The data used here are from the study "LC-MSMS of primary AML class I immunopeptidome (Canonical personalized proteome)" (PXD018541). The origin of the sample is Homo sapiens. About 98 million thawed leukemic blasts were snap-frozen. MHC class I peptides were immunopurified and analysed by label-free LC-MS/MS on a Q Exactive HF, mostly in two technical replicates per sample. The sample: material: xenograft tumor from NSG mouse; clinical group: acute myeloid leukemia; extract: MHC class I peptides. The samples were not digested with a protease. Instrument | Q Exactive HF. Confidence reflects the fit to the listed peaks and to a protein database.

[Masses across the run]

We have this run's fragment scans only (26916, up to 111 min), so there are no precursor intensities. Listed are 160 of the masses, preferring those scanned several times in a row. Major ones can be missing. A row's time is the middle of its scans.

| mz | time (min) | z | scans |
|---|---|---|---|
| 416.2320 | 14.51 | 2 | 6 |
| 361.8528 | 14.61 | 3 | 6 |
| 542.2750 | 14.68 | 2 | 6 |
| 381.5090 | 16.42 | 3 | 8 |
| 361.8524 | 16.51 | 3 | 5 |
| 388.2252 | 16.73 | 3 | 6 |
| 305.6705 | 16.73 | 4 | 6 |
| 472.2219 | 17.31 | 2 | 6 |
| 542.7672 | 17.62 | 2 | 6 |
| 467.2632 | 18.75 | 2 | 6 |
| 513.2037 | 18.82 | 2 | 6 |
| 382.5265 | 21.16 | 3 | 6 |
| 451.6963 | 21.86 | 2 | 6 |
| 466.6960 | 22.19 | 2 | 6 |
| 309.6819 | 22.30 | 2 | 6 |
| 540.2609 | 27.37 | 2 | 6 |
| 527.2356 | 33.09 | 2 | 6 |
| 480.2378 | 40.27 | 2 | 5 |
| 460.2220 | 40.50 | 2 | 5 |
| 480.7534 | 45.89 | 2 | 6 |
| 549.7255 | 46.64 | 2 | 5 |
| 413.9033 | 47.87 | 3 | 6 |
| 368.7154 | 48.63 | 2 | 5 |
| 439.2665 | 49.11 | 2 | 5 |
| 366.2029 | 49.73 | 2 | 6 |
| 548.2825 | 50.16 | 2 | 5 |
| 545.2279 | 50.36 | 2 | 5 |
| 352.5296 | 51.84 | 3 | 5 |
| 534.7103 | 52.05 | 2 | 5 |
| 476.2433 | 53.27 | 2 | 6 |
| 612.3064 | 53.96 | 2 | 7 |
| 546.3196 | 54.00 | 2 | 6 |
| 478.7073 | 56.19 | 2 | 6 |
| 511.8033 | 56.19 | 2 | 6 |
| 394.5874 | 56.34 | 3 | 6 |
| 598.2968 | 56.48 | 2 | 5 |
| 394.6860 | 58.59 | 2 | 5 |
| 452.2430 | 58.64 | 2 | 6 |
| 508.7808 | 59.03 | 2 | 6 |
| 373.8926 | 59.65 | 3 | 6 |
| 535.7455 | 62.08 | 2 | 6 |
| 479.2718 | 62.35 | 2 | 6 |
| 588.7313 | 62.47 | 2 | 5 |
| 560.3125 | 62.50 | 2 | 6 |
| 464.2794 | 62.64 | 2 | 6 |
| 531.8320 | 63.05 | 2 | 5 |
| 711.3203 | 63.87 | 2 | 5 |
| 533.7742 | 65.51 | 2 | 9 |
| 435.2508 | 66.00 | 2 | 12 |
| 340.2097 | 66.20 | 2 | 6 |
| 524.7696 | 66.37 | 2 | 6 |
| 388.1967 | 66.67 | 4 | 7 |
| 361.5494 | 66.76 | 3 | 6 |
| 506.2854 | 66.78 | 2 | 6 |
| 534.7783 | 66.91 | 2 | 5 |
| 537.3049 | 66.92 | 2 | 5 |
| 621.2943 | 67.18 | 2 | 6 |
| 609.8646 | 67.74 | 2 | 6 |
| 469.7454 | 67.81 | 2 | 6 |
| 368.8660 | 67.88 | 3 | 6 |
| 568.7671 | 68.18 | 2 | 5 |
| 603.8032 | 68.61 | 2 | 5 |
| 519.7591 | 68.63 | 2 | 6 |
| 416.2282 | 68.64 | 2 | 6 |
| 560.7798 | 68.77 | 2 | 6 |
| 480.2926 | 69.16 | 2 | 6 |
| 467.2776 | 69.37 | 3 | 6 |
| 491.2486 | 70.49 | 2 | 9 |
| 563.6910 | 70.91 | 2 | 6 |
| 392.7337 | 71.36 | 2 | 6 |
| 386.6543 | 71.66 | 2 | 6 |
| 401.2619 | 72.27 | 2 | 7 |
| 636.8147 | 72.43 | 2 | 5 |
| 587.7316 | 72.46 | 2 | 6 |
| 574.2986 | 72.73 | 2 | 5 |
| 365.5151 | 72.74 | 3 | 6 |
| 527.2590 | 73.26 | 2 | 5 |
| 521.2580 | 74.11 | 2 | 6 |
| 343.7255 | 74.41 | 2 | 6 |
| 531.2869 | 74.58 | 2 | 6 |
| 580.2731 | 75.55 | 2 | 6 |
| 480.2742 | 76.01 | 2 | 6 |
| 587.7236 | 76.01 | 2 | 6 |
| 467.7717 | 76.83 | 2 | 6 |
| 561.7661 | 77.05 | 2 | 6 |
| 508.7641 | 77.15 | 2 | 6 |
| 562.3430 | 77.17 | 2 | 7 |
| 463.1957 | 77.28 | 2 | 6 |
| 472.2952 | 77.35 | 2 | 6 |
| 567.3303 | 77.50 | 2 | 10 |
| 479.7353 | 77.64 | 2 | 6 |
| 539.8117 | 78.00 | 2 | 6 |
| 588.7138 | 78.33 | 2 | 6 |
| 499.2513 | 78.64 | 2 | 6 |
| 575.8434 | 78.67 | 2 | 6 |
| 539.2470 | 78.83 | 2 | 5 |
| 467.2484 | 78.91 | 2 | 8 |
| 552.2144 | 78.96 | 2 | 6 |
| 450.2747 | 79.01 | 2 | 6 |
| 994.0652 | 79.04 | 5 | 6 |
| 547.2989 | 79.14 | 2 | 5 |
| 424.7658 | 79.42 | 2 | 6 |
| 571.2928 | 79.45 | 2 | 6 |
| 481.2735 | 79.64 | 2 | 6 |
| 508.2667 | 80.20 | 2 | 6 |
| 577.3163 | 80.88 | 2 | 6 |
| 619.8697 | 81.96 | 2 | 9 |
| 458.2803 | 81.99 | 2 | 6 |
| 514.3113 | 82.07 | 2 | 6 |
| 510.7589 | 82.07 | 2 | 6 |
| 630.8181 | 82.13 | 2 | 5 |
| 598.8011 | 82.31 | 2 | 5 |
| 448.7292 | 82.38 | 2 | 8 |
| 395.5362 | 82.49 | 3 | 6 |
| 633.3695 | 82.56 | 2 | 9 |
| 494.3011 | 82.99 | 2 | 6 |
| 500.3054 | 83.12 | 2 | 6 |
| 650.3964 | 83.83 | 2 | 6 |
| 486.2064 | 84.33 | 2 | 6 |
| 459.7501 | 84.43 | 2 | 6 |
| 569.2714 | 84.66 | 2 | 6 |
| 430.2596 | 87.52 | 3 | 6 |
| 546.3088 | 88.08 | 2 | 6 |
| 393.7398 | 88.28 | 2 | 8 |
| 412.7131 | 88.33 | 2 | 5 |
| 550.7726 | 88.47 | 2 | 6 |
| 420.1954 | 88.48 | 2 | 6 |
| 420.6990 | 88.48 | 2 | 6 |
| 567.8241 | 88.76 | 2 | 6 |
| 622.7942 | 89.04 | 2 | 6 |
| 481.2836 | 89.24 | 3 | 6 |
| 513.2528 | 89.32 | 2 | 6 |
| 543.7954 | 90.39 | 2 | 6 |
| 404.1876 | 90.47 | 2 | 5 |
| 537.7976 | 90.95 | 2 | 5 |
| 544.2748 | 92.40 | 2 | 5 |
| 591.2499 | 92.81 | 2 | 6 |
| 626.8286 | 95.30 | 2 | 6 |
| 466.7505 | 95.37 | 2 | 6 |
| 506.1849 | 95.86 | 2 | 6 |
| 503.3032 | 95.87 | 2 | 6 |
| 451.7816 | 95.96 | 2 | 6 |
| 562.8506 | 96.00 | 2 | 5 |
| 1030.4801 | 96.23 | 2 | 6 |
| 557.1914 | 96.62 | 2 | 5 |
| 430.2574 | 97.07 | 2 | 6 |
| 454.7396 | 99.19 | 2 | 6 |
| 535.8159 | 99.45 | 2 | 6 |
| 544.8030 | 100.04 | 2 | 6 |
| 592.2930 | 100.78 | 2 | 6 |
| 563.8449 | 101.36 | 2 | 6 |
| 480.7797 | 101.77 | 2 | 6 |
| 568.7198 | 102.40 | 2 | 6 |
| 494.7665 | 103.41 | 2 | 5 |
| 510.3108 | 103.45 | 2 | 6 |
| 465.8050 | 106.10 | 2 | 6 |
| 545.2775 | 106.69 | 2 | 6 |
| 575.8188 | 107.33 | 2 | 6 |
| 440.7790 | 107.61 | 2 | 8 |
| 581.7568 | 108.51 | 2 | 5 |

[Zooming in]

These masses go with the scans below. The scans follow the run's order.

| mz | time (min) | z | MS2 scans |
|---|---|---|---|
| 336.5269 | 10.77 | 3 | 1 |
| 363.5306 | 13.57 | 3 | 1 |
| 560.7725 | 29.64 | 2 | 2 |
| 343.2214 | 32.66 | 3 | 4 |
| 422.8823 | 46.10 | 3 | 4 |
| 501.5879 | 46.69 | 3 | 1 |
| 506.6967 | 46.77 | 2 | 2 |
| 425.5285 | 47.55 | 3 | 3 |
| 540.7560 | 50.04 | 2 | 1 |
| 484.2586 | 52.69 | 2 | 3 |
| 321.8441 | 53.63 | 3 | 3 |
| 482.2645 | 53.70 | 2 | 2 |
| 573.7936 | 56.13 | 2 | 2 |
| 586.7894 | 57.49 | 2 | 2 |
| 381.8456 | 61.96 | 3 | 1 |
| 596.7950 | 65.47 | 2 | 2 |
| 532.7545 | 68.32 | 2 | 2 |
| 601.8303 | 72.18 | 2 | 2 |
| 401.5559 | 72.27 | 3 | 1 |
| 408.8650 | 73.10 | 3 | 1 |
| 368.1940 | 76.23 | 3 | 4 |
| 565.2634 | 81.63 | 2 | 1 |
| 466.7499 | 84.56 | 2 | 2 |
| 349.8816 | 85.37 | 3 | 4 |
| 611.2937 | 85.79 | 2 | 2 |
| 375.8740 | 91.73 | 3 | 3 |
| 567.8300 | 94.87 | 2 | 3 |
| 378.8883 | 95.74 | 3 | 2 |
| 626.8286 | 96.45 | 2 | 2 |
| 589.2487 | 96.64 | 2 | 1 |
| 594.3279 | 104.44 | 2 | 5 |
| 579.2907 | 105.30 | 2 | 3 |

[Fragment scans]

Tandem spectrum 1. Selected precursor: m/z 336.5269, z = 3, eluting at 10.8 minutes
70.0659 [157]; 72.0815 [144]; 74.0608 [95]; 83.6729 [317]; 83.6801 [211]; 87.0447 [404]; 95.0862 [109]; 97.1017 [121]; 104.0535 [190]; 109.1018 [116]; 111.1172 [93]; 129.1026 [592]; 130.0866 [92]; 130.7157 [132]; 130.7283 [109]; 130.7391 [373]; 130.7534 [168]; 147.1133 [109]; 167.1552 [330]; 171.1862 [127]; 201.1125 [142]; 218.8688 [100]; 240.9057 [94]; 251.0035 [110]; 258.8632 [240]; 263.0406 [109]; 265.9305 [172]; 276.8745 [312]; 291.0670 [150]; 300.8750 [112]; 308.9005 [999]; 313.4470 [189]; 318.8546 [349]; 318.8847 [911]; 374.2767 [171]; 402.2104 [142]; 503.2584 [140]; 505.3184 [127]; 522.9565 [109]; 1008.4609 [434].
Annotated peaks:
y1-H2O 129.1026
immonium M 104.0535
y3 374.2767
immonium V 72.0815
b4 402.2104
b5 503.2584
y4 505.3184
y1 147.1133
y1^2+ 74.0608
y1-NH3 130.0866
Candidate sequences:
1) SRGTTMVKK (confidence 0.90)

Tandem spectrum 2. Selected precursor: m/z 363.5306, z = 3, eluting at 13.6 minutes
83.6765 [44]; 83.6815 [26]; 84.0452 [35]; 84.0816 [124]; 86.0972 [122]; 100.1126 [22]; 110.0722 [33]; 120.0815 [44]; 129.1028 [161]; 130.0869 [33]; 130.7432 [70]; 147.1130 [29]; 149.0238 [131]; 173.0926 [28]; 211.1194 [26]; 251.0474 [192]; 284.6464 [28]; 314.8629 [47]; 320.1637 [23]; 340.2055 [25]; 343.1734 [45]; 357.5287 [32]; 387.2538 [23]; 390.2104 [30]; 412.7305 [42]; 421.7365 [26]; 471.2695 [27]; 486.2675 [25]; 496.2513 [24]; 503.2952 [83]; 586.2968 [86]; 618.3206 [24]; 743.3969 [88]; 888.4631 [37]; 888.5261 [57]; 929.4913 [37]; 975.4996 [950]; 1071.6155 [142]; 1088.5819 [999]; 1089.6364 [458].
Annotated peaks:
prec 1088.5819
immonium K-NH3 84.0816
immonium L/I 86.0972
b5 586.2968
y4 503.2952
b3 343.1734
immonium Q-NH3 84.0452
prec-H2O^3+ 357.5287
b5-H2O^2+ 284.6464
b4 471.2695
b2-NH3 211.1194
y4-NH3 486.2675
y5 618.3206
Candidate sequences:
1) ARDKDQRSL (confidence 0.90)

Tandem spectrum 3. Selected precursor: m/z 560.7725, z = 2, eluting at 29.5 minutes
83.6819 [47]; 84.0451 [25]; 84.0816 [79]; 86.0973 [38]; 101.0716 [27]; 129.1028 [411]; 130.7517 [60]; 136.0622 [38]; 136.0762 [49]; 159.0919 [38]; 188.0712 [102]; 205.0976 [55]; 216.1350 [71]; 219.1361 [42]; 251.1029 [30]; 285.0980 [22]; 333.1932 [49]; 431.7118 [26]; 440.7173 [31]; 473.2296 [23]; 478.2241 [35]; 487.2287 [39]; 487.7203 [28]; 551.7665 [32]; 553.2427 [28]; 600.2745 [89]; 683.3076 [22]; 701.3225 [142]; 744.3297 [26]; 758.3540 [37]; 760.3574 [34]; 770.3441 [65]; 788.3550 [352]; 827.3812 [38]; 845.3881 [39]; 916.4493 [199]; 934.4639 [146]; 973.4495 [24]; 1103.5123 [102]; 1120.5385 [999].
Annotated peaks:
prec 1120.5385
b7 788.3550
b8 916.4493
b6 701.3225
b5 600.2745
immonium K-NH3 84.0816
b7-H2O 770.3441
y1 205.0976
y2 333.1932
immonium W 159.0919
a7 760.3574
prec-H2O^2+ 551.7665
immonium Q 101.0716
immonium E-H2O 84.0451
b6-H2O 683.3076
Candidate sequences:
1) REQGETSKW (confidence 0.99)

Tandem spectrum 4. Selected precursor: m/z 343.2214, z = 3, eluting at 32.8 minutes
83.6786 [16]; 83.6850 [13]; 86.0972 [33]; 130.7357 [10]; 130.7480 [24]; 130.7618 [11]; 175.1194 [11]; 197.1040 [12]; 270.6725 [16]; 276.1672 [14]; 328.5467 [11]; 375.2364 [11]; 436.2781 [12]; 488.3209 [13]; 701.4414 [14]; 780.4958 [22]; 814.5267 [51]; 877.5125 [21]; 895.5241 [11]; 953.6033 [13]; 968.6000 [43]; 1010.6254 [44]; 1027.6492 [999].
Annotated peaks:
prec 1027.6492
y7 814.5267
immonium L/I 86.0972
b5^2+ 270.6725
y2 276.1672
y6 701.4414
y8-NH3 953.6033
y4 488.3209
b2-NH3 197.1040
y3 375.2364
y1 175.1194
Candidate sequences:
1) GRIGRLVTR (confidence 0.90)

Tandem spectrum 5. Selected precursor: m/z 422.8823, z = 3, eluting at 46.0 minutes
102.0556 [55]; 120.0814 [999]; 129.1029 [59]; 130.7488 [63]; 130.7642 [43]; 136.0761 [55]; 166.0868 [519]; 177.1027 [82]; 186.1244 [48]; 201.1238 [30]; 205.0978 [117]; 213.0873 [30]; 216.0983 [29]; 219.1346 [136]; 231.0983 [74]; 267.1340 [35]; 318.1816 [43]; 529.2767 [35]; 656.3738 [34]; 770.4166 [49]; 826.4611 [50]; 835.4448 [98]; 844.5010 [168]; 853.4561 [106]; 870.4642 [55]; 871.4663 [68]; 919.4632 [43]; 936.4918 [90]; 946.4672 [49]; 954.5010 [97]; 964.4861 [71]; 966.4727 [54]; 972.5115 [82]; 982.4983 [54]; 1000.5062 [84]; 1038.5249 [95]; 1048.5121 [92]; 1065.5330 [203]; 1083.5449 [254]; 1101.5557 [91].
Annotated peaks:
immonium F 120.0814
y1 166.0868
b9-H2O 1083.5449
b7-H2O 853.4561
b9 1101.5557
b8 1000.5062
a8 972.5115
a2 231.0983
b7 871.4663
a1 102.0556
b8-H2O 982.4983
b6 770.4166
y2 267.1340
b5 656.3738
int(NT) 216.0983
Candidate sequences:
1) EERKLNTETF (confidence 0.99)

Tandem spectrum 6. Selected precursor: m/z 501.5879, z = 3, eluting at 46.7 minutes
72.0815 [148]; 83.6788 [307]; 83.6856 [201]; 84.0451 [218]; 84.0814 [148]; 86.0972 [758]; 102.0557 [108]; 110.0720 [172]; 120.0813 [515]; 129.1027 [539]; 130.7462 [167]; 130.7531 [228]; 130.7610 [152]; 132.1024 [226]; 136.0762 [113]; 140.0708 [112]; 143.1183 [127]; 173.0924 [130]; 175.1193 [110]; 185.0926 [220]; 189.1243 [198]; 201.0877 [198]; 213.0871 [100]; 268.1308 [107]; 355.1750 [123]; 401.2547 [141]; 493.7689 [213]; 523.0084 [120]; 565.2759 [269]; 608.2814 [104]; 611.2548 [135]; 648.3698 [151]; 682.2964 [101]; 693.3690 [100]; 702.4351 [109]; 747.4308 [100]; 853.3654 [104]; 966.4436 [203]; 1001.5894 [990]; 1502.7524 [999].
Annotated peaks:
prec 1502.7524
immonium F 120.0813
y4 565.2759
immonium Q-NH3 84.0451
immonium K-NH3 84.0814
immonium Y 136.0762
y1 175.1193
b4^2+ 268.1308
y5 693.3690
Candidate sequences:
1) SRYQQFKDFQR (confidence 0.90)

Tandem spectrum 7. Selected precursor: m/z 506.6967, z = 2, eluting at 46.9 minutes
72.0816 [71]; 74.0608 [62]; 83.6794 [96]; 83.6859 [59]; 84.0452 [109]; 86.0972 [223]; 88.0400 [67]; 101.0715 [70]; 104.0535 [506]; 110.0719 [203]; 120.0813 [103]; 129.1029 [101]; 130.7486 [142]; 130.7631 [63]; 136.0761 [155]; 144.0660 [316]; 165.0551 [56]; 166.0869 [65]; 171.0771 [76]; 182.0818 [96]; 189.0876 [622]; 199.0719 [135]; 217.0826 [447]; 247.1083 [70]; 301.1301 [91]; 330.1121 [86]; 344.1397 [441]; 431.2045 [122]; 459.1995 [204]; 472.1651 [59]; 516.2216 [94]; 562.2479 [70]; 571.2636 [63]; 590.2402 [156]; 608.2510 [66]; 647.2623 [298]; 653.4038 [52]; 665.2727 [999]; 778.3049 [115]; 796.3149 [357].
Annotated peaks:
y6 665.2727
a2 189.0876
immonium M 104.0535
b2 217.0826
y3 344.1397
y7 796.3149
y6-H2O 647.2623
int(GTYH) 459.1995
immonium H 110.0719
y5-H2O 590.2402
immonium Y 136.0761
b2-H2O 199.0719
y7-H2O 778.3049
int(YH) 301.1301
b3-H2O 330.1121
a1 88.0400
y5 608.2510
immonium T 74.0608
Candidate sequences:
1) DTMGTYHGM (confidence 0.99)

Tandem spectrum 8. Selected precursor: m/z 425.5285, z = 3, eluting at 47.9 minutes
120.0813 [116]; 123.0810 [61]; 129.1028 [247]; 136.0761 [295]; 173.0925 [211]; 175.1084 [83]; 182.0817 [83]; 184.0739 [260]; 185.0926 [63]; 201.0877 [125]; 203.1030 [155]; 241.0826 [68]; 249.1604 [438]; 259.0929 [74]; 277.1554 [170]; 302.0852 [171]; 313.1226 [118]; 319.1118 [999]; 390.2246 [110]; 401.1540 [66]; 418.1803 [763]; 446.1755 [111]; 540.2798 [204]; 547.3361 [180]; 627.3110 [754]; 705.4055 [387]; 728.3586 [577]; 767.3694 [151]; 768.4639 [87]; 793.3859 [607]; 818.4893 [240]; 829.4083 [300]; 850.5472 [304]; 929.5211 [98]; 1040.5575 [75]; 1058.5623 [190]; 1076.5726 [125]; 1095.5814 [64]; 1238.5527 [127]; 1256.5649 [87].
Annotated peaks: no ion series assigned
Candidate sequences: unidentified

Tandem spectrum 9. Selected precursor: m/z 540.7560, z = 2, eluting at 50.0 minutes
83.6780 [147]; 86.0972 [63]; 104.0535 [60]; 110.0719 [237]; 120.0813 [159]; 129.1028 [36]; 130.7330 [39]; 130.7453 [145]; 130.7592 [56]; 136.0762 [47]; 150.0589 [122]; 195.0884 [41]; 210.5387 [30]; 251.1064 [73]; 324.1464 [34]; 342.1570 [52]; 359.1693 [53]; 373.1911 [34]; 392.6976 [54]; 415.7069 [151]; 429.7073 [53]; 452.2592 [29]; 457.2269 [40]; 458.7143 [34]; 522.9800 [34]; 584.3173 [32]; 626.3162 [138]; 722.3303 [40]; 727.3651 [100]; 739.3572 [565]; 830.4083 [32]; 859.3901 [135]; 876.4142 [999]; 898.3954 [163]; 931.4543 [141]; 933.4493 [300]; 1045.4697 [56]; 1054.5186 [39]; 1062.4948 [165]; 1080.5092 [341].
Annotated peaks:
y7 876.4142
y6 739.3572
prec 1080.5092
immonium H 110.0719
immonium F 120.0813
b7^2+ 415.7069
b8 931.4543
y7-NH3 859.3901
y1 150.0589
y2 251.1064
immonium M 104.0535
y7-H2O^2+ 429.7073
b3 342.1570
int(GH) 195.0884
y6-NH3 722.3303
b8-H2O^2+ 457.2269
y8-NH3^2+ 458.7143
b3-H2O 324.1464
b7 830.4083
Candidate sequences:
1) FGHGRFQTM (confidence 0.99)

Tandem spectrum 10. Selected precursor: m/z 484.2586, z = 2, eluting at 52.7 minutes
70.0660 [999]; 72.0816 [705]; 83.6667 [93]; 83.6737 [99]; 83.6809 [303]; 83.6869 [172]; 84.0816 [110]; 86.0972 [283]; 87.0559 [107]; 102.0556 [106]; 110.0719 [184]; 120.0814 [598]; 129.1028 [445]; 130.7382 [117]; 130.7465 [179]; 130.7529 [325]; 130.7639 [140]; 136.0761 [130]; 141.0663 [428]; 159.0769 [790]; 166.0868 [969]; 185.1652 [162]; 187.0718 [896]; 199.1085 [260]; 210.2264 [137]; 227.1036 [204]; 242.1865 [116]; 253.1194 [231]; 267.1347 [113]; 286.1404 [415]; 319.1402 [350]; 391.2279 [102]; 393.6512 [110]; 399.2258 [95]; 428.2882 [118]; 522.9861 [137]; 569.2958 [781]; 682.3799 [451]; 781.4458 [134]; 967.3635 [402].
Annotated peaks:
y1 166.0868
b2 187.0718
a2 159.0769
y5 569.2958
immonium V 72.0816
immonium F 120.0814
y6 682.3799
b3 286.1404
immonium L/I 86.0972
y7 781.4458
int(VLKS) 428.2882
int(LK) 242.1865
y2 267.1347
immonium K-NH3 84.0816
immonium E 102.0556
y7^2+ 391.2279
b4 399.2258
Candidate sequences:
1) GEVLKSSTF (confidence 0.50)
2) GEVIKSSTF (confidence 0.50)
The I/L forms fit the peaks equally well.

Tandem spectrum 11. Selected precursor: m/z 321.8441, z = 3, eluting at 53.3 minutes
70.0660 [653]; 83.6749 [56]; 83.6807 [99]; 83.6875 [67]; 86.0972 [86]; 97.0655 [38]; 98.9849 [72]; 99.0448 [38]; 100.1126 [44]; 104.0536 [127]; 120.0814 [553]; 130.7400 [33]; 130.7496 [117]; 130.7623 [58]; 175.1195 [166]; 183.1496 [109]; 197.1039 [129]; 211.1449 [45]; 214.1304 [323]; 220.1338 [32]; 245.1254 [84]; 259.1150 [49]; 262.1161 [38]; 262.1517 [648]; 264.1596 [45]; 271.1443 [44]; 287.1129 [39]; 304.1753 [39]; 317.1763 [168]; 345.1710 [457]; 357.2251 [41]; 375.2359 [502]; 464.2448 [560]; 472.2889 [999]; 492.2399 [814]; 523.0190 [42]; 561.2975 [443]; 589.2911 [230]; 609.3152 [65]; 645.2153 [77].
Annotated peaks:
y4 472.2889
b4 492.2399
immonium P 70.0660
y2 262.1517
a4 464.2448
immonium F 120.0814
y3 375.2359
b3 345.1710
a5 561.2975
b2 214.1304
b5 589.2911
a3 317.1763
y1 175.1195
b2-NH3 197.1039
immonium M 104.0536
int(PI-CO) 183.1496
immonium L/I 86.0972
y2-NH3 245.1254
int(PI) 211.1449
y3-H2O 357.2251
Candidate sequences:
1) GRMFPISR (confidence 0.99)

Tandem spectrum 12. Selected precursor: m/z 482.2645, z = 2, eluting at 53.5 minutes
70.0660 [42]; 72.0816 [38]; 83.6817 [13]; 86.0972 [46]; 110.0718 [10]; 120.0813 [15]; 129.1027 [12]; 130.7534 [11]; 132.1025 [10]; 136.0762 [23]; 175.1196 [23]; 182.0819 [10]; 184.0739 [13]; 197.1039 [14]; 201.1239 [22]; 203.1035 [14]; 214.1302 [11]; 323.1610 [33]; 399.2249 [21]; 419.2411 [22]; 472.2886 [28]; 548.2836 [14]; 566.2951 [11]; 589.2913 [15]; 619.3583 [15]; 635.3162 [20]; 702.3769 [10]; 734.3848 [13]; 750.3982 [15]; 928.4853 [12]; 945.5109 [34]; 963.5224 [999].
The same neutral mass as scan 11, in a different charge state and at about the same time. Recurring here: scan 11's b2, b5, y1 and y4.
Annotated peaks:
prec 963.5224
immonium L/I 86.0972
immonium P 70.0660
y4 472.2886
y1 175.1196
y5 619.3583
immonium F 120.0813
y6 750.3982
b5 589.2913
b2-NH3 197.1039
b2 214.1302
b6 702.3769
Candidate sequences:
1) GRMFPISR (confidence 0.90)

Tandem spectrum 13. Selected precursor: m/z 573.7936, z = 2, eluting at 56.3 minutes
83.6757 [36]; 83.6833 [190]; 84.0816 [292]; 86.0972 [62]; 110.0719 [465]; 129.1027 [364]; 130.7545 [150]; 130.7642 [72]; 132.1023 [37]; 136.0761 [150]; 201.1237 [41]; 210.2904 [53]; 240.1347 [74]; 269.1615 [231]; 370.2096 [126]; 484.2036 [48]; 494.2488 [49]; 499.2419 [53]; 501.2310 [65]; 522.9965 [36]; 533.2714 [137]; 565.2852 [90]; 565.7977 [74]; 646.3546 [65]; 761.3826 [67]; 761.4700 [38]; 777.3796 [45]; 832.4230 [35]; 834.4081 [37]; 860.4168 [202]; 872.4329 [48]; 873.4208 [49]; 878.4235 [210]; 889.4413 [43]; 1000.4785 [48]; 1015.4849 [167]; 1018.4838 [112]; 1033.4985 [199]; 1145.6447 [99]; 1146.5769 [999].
Annotated peaks:
prec 1146.5769
immonium H 110.0719
immonium K-NH3 84.0816
y2 269.1615
b7 878.4235
b7-H2O 860.4168
b8 1015.4849
immonium Y 136.0761
y4 533.2714
y3 370.2096
y8 1018.4838
prec-NH3^2+ 565.2852
b2-H2O 240.1347
y6 761.3826
b4 501.2310
y5 646.3546
immonium L/I 86.0972
b8-H2O^2+ 499.2419
y8-H2O 1000.4785
b4-NH3 484.2036
b6 777.3796
y7 889.4413
y1 132.1023
Candidate sequences:
1) KEQDIYTHL (confidence 0.99)

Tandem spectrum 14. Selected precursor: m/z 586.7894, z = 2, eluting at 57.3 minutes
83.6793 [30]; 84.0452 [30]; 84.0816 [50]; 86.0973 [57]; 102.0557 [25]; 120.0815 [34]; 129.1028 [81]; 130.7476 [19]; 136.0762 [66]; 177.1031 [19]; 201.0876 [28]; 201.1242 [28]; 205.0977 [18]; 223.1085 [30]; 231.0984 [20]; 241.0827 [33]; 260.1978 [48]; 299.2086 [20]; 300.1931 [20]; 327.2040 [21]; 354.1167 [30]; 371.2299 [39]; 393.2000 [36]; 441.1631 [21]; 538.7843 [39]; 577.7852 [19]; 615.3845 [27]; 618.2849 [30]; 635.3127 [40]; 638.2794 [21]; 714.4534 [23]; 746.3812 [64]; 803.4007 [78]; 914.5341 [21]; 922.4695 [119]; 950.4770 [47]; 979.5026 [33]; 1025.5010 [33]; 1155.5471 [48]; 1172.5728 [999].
Annotated peaks:
prec 1172.5728
b8 803.4007
b7 746.3812
immonium K-NH3 84.0816
b9 950.4770
b8-H2O^2+ 393.2000
immonium F 120.0815
b6 618.2849
immonium E-H2O 84.0452
y2 223.1085
immonium E 102.0557
prec-H2O^2+ 577.7852
y2-H2O 205.0977
Candidate sequences:
1) RETGSSKGFGF (confidence 0.90)

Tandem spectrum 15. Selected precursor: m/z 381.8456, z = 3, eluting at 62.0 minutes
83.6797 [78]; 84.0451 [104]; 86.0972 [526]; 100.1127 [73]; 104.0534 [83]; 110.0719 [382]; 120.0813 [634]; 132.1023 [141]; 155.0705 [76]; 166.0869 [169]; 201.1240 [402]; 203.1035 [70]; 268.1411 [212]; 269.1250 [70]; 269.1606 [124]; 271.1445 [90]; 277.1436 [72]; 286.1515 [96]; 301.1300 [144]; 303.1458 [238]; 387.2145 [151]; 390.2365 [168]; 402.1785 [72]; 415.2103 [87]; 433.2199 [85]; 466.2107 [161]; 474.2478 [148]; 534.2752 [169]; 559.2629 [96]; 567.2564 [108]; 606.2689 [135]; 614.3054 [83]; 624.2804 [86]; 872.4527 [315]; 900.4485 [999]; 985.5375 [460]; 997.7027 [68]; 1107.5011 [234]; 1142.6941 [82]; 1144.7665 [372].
Annotated peaks:
immonium F 120.0813
immonium H 110.0719
y2 303.1458
b2-H2O 268.1411
y1 166.0869
y3 466.2107
y5-H2O 606.2689
y4 567.2564
immonium E-H2O 84.0451
b2 286.1515
b5-H2O 559.2629
b3-H2O 415.2103
y5 624.2804
b3 433.2199
int(TYH) 402.1785
b2-NH3 269.1250
Candidate sequences:
1) ERFSGTYHF (confidence 0.99)

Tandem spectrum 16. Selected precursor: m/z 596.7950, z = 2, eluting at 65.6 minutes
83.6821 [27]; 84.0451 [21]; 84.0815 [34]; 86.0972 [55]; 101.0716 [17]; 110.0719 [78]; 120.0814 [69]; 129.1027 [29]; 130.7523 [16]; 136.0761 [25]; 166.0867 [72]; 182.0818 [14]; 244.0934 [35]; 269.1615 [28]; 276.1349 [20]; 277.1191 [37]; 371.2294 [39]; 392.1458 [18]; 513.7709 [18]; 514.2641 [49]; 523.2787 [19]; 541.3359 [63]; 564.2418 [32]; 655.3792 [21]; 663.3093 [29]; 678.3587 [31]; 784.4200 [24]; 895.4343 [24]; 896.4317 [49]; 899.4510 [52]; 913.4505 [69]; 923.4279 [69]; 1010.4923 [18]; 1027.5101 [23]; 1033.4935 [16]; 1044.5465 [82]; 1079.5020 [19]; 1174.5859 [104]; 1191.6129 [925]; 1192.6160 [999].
Annotated peaks:
y1 166.0867
immonium F 120.0814
b5 541.3359
immonium L/I 86.0972
b8 899.4510
b9^2+ 514.2641
b3 371.2294
y2-NH3 277.1191
immonium K-NH3 84.0815
b7 784.4200
b9 1027.5101
b6 655.3792
immonium E-H2O 84.0451
y2-H2O 276.1349
y3-NH3 392.1458
b9-NH3 1010.4923
immonium Q 101.0716
Candidate sequences:
1) KEIGINEDQF (confidence 0.99)

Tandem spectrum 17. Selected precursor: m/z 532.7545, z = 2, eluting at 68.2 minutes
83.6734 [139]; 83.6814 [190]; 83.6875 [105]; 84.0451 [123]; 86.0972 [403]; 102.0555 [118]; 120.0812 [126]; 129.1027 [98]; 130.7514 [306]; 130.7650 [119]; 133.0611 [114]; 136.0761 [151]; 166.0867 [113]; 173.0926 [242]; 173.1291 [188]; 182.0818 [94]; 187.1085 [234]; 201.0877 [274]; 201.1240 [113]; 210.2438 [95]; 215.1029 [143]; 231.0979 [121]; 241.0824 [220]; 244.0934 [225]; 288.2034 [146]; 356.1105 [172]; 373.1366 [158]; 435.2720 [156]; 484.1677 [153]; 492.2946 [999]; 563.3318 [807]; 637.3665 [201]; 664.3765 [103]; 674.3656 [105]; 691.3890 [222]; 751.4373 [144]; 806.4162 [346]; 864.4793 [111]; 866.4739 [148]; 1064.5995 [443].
Annotated peaks:
y4 492.2946
y5 563.3318
immonium L/I 86.0972
y7 806.4162
int(DQ) 244.0934
y6 691.3890
b2-H2O 241.0824
b3-H2O 356.1105
int(EDQ) 373.1366
y3 435.2720
b4-H2O 484.1677
y2 288.2034
immonium F 120.0812
immonium E-H2O 84.0451
a2 231.0979
a1 102.0555
y6-NH3 674.3656
Candidate sequences:
1) EEDQAGFRI (confidence 0.99)

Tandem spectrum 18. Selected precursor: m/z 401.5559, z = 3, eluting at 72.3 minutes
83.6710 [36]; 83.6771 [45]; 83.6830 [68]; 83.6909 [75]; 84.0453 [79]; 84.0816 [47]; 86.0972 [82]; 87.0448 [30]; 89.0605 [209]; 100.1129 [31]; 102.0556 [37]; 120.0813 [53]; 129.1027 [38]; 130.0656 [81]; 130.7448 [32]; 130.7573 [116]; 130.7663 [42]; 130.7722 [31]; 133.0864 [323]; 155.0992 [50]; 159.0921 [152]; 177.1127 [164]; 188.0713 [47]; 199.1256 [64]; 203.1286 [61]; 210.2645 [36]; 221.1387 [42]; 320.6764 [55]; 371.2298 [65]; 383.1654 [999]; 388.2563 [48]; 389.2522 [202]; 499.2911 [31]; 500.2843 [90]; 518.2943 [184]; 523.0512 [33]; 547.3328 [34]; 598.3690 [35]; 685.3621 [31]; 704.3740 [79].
Annotated peaks:
y3 389.2522
y4 518.2943
b3-H2O^2+ 177.1127
immonium W 159.0921
y4-H2O 500.2843
immonium L/I 86.0972
immonium E-H2O 84.0453
y5 704.3740
b3 371.2298
immonium K-NH3 84.0816
immonium E 102.0556
b5 685.3621
b4 499.2911
Candidate sequences:
1) KEIQWETRL (confidence 0.99)

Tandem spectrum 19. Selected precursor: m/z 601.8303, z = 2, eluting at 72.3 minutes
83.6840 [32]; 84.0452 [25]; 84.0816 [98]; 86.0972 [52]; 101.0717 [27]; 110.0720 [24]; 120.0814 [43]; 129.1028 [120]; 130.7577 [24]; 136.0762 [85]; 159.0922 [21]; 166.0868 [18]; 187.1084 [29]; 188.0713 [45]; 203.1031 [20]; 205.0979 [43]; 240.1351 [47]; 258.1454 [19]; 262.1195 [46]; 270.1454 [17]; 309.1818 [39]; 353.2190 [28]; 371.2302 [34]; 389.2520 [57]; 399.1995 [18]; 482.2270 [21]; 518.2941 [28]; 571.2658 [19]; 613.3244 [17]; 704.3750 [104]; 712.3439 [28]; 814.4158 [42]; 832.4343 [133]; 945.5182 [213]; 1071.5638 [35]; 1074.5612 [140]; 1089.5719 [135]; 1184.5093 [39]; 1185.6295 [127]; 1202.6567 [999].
The same neutral mass as scan 18, at another charge and at about the same time. Recurring here: that scan's b3, y3, y4 and y5.
Annotated peaks:
prec 1202.6567
y7 945.5182
y8 1074.5612
y6 832.4343
y5 704.3750
immonium K-NH3 84.0816
y3 389.2520
immonium L/I 86.0972
b2-H2O 240.1351
b6 814.4158
b8 1071.5638
b3 371.2302
b3-H2O 353.2190
y4 518.2941
immonium Q 101.0717
immonium E-H2O 84.0452
immonium W 159.0922
b2 258.1454
b6-NH3^2+ 399.1995
Candidate sequences:
1) KEIQWETRL (confidence 0.99)

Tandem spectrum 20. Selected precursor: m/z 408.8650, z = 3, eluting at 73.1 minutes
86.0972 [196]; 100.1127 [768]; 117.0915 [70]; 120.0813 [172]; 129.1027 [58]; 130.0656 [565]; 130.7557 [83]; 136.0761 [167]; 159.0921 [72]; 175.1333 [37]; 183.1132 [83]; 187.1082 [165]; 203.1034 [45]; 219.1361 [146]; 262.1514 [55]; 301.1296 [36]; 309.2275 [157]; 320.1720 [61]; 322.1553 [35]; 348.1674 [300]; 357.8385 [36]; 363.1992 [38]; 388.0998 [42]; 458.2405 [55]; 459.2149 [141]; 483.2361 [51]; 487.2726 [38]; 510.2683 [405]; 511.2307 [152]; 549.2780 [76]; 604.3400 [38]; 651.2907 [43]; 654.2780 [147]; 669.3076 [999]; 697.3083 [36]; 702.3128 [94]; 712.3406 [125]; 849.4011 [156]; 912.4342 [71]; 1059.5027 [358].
Annotated peaks:
y4 510.2683
b8 1059.5027
b3-H2O 348.1674
immonium F 120.0813
immonium Y 136.0761
b4-H2O 511.2307
immonium W 159.0921
b5-H2O 697.3083
Candidate sequences:
1) EVHYWTSRF (confidence 0.90)

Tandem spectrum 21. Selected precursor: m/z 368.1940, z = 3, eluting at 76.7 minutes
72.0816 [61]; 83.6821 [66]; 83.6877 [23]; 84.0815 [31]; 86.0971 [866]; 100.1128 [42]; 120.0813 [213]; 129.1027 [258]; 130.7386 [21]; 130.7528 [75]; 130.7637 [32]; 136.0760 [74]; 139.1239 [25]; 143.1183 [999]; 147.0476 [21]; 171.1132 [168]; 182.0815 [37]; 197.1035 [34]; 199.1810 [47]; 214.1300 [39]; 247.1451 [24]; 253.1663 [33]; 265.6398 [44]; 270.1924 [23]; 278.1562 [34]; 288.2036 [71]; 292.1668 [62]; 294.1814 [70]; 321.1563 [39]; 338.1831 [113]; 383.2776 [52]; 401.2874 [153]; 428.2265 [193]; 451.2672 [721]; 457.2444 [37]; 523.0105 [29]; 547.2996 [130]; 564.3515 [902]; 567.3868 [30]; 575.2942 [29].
Annotated peaks:
immonium F 120.0813
b4 428.2265
a5 547.2996
y5^2+ 338.1831
immonium Y 136.0760
y2 294.1814
immonium V 72.0816
b2 214.1300
y3 457.2444
b2-NH3 197.1035
immonium K-NH3 84.0815
b5 575.2942
Candidate sequences:
1) GRVDFAYKF (confidence 0.90)

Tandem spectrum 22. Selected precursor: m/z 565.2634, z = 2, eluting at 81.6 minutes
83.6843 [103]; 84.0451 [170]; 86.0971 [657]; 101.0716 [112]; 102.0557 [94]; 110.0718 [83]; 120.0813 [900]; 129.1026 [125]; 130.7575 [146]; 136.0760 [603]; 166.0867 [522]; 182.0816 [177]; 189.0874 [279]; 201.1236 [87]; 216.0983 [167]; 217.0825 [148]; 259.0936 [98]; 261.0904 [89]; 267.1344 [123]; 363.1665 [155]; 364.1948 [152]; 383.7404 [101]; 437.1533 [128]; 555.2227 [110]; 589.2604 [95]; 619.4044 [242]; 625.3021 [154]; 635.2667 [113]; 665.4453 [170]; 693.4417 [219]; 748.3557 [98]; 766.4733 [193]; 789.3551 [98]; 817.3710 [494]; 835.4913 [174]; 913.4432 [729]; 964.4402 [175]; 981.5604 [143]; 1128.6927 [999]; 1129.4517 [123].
Annotated peaks:
immonium F 120.0813
y7 913.4432
y1 166.0867
b7 817.3710
a2 189.0874
b8 964.4402
immonium E-H2O 84.0451
b2 217.0825
b5 589.2604
immonium E 102.0557
Candidate sequences:
1) SESERVEFF (confidence 0.98)

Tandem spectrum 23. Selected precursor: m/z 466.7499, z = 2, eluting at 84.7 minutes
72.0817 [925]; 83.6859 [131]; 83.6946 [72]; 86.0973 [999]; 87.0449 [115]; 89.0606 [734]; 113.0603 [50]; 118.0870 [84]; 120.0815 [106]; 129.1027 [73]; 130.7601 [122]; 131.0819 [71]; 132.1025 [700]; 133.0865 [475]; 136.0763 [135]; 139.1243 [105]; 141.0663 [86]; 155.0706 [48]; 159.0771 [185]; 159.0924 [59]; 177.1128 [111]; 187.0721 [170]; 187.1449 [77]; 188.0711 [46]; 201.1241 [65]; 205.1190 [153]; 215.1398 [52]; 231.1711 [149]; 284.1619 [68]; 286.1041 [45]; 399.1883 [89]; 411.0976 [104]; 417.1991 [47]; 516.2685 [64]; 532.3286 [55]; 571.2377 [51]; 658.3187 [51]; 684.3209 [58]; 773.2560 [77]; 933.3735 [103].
Annotated peaks:
immonium L/I 86.0973
immonium V 72.0817
y1 132.1025
a2 159.0771
b2 187.0721
y2 231.1711
int(SL) 201.1241
b7-H2O 684.3209
y5 532.3286
b6-H2O 571.2377
int(DTSL) 417.1991
Candidate sequences:
1) GEVDTSLVL (confidence 0.99)

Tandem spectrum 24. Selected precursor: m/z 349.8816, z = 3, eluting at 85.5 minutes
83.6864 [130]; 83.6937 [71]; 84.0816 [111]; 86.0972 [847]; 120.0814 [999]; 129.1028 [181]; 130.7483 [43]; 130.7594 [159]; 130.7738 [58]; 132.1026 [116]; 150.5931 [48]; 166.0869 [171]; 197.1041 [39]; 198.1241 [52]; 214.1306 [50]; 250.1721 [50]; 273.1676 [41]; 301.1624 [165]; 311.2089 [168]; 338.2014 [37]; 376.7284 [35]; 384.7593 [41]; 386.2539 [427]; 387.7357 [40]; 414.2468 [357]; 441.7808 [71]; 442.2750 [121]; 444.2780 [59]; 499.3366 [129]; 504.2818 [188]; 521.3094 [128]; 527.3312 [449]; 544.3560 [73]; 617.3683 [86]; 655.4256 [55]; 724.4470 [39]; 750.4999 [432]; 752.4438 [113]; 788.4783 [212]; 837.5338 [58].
Annotated peaks:
immonium F 120.0814
immonium L/I 86.0972
b5 527.3312
b7-H2O 750.4999
a4 386.2539
b4 414.2468
y4-NH3 504.2818
y1 166.0869
b3 301.1624
a5 499.3366
y4 521.3094
immonium K-NH3 84.0816
y5-NH3 617.3683
b8^2+ 441.7808
b6 655.4256
b2 214.1306
b7^2+ 384.7593
a3 273.1676
b2-NH3 197.1041
Candidate sequences:
1) GRSLIKLNF (confidence 0.99)

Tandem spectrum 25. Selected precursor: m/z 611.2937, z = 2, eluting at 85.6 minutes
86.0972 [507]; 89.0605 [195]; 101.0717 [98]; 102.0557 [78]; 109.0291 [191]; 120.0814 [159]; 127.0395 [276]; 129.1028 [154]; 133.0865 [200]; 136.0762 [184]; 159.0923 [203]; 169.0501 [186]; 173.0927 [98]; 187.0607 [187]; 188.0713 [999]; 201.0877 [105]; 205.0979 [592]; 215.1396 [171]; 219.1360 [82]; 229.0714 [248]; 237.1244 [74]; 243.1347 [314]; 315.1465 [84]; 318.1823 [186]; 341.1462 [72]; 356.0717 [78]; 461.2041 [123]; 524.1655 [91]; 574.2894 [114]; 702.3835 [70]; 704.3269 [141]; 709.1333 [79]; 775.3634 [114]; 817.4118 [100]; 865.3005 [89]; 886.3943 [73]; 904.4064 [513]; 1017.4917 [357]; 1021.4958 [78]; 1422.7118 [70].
Annotated peaks:
y1 205.0979
b8 904.4064
immonium L/I 86.0972
b9 1017.4917
int(EL) 243.1347
immonium W 159.0923
y2 318.1823
immonium Y 136.0762
int(EL-CO) 215.1396
b6 704.3269
int(PYAE) 461.2041
b7 775.3634
int(PYAEL) 574.2894
b2 201.0877
a2 173.0927
y8 1021.4958
immonium E 102.0557
b8-H2O 886.3943
Candidate sequences:
1) AEDKPYAELW (confidence 0.99)

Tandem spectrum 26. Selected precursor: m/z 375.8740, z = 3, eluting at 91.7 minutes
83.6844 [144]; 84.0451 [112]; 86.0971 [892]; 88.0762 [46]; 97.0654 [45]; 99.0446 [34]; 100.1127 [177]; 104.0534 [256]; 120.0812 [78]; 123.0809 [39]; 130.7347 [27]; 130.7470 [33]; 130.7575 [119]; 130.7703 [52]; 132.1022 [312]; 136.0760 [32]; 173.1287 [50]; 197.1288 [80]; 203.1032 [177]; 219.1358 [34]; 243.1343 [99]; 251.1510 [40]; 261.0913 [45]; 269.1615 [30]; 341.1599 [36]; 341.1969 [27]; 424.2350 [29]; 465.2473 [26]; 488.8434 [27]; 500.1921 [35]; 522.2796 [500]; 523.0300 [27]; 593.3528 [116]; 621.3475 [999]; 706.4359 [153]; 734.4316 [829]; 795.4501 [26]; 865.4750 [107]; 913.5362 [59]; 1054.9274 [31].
Annotated peaks:
b5 621.3475
immonium L/I 86.0971
b6 734.4316
b4 522.2796
y1 132.1022
immonium M 104.0534
a6 706.4359
a5 593.3528
immonium E-H2O 84.0451
b7 865.4750
y2-H2O 243.1343
int(ME) 261.0913
int(LH) 251.1510
b7-H2O^2+ 424.2350
int(LHDV) 465.2473
Candidate sequences:
1) RLHDVLMEL (confidence 0.99)

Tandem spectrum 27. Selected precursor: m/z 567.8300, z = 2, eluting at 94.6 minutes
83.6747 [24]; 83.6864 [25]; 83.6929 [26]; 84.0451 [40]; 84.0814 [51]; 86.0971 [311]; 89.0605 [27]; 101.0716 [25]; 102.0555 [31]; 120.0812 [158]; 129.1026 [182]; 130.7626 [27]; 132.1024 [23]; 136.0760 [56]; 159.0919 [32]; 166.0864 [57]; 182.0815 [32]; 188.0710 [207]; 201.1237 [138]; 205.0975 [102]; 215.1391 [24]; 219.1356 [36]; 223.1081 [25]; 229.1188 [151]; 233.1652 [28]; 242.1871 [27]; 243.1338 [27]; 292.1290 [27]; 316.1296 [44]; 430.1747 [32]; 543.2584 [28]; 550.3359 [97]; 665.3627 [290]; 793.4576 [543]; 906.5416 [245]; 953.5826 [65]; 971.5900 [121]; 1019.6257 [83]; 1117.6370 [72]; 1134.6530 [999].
Annotated peaks:
prec 1134.6530
y6 793.4576
immonium L/I 86.0971
y5 665.3627
y7 906.5416
b2 229.1188
a2 201.1237
y4 550.3359
y8 1019.6257
b8 953.5826
immonium Y 136.0760
immonium K-NH3 84.0814
y1 182.0815
int(IK) 242.1871
Candidate sequences:
1) DLIKDVLRY (confidence 0.99)

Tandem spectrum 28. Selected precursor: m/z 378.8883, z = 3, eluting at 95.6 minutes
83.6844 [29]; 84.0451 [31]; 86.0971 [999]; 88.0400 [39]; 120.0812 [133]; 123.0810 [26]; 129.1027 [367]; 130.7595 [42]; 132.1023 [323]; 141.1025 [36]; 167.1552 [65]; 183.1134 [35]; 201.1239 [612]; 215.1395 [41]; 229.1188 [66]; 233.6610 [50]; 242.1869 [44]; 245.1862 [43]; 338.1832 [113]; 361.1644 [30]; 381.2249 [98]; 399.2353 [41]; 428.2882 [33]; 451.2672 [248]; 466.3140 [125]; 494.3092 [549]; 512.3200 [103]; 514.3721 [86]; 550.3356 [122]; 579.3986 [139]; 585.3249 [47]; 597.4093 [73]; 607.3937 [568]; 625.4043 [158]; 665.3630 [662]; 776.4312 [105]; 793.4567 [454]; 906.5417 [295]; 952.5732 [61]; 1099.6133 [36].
Same neutral mass as scan 27, in a different charge state. Shared peaks include that scan's b2, y4, y5, y6 and y7.
Annotated peaks:
immonium L/I 86.0971
y5 665.3630
a2 201.1239
y6 793.4567
y7 906.5417
y3 451.2672
y4 550.3356
y2 338.1832
y6-NH3 776.4312
b2 229.1188
b5 585.3249
int(IK) 242.1869
a1 88.0400
Candidate sequences:
1) DLIKDVLRY (confidence 0.99)

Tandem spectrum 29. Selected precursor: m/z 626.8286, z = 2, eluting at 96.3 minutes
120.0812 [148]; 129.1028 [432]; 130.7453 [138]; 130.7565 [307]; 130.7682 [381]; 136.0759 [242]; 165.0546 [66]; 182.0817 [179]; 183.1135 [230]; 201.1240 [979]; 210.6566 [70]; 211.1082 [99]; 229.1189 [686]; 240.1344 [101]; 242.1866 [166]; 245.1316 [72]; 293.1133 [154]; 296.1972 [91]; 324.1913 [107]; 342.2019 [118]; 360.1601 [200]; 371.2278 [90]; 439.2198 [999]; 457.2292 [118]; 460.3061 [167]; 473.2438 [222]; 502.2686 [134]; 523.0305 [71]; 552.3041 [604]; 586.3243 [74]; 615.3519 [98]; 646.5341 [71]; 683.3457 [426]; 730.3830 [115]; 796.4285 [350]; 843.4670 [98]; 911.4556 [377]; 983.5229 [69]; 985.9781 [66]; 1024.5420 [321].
Annotated peaks:
y3 439.2198
a2 201.1240
b2 229.1189
y4 552.3041
y5 683.3457
y7 911.4556
y6 796.4285
y8 1024.5420
immonium Y 136.0759
int(IDLM) 473.2438
int(DLM) 360.1601
y1 182.0817
int(IK) 242.1866
y2-H2O 293.1133
int(MIKE) 502.2686
b3 342.2019
b4 457.2292
b3-H2O 324.1913
b2-H2O 211.1082
int(IKE) 371.2278
int(LM) 245.1316
Candidate sequences:
1) EVIDLMIKEY (confidence 0.99)

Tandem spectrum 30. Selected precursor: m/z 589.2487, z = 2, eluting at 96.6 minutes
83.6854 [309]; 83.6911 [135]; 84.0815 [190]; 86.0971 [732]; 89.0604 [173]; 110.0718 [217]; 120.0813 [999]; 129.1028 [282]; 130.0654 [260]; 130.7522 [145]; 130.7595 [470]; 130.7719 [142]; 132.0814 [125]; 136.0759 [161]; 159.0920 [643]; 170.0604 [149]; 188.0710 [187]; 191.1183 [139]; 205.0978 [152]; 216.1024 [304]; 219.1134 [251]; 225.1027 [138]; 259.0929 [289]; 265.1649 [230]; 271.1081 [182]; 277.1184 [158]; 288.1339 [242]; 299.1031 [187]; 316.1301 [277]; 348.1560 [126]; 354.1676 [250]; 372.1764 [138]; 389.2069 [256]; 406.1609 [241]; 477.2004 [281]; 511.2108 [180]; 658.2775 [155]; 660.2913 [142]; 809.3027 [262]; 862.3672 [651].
Annotated peaks:
immonium F 120.0813
y7 862.3672
immonium W 159.0920
b2 316.1301
b7-NH3 809.3027
a2 288.1339
immonium H 110.0718
y1 205.0978
y5 660.2913
Candidate sequences:
1) WEAMGNHFW (confidence 0.90)

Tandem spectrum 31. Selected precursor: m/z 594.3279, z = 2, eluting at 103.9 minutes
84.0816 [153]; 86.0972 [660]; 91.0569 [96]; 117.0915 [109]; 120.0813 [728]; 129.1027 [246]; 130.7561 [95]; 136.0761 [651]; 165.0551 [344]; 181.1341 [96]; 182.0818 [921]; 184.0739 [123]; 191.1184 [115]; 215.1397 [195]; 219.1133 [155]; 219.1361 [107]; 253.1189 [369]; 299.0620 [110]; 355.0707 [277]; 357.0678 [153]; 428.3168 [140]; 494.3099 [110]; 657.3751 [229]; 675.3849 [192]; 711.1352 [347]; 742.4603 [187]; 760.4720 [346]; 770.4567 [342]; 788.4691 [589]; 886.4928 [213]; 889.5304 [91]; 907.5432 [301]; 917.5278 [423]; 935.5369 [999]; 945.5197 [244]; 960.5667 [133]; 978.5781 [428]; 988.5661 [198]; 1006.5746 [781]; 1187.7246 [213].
Annotated peaks:
b7 935.5369
y1 182.0818
b8 1006.5746
immonium F 120.0813
immonium L/I 86.0972
immonium Y 136.0761
b6 788.4691
a8 978.5781
b7-H2O 917.5278
y2 253.1189
a6 760.4720
b6-H2O 770.4567
a7 907.5432
y7 945.5197
b5-H2O 657.3751
b8-H2O 988.5661
a2 215.1397
b5 675.3849
int(FA) 219.1133
int(FA-CO) 191.1184
b4-H2O 494.3099
Candidate sequences:
1) EIIRYIFAY (confidence 0.99)

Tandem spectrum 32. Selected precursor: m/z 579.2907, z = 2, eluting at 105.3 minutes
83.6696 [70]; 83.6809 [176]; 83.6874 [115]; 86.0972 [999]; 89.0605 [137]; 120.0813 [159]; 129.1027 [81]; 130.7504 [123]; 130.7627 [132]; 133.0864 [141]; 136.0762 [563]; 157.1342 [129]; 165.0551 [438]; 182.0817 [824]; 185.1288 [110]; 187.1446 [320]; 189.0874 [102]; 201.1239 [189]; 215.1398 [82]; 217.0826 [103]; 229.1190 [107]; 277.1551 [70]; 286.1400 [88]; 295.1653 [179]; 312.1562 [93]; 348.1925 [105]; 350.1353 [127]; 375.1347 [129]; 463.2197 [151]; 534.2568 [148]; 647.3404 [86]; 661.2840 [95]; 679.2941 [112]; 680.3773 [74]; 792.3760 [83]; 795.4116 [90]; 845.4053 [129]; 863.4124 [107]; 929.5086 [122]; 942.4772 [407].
Annotated peaks:
immonium L/I 86.0972
y1 182.0817
immonium Y 136.0762
int(TI-CO) 187.1446
y2 295.1653
int(IGEY) 463.2197
int(IA-CO) 157.1342
b8-H2O 845.4053
int(GEY) 350.1353
b6 679.2941
int(IA) 185.1288
b8 863.4124
y3-H2O 348.1925
b2 217.0826
a2 189.0874
b6-H2O 661.2840
b3-H2O 312.1562
b7 792.3760
int(TI) 215.1398
y2-H2O 277.1551
Candidate sequences:
1) DTIGEYIALY (confidence 0.99)

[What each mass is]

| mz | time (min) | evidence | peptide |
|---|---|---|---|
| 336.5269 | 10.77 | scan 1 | SRGTTMVKK |
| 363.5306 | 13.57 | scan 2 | ARDKDQRSL |
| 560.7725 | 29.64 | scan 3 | REQGETSKW |
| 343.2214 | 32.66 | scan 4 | GRIGRLVTR |
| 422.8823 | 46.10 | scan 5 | EERKLNTETF |
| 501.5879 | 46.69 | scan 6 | SRYQQFKDFQR |
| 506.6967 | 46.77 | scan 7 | DTMGTYHGM |
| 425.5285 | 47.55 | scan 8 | not assigned |
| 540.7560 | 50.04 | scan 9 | FGHGRFQTM |
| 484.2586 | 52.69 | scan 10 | GEVLKSSTF (I or L uncertain) |
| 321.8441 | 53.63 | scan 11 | GRMFPISR |
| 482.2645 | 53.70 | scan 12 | GRMFPISR |
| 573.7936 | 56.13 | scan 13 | KEQDIYTHL |
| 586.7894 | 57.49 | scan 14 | RETGSSKGFGF |
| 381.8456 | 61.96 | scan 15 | ERFSGTYHF |
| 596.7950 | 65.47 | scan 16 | KEIGINEDQF |
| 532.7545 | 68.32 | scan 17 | EEDQAGFRI |
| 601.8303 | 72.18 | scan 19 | KEIQWETRL |
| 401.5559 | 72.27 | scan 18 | KEIQWETRL |
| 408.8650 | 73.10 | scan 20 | EVHYWTSRF |
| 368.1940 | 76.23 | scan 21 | GRVDFAYKF |
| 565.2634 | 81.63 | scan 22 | SESERVEFF |
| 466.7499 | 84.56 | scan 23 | GEVDTSLVL |
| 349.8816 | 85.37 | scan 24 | GRSLIKLNF |
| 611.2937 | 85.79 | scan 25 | AEDKPYAELW |
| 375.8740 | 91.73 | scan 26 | RLHDVLMEL |
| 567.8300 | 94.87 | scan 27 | DLIKDVLRY |
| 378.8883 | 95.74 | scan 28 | DLIKDVLRY |
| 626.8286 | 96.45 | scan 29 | EVIDLMIKEY |
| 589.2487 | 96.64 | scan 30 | WEAMGNHFW |
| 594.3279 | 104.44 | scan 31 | EIIRYIFAY |
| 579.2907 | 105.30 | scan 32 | DTIGEYIALY |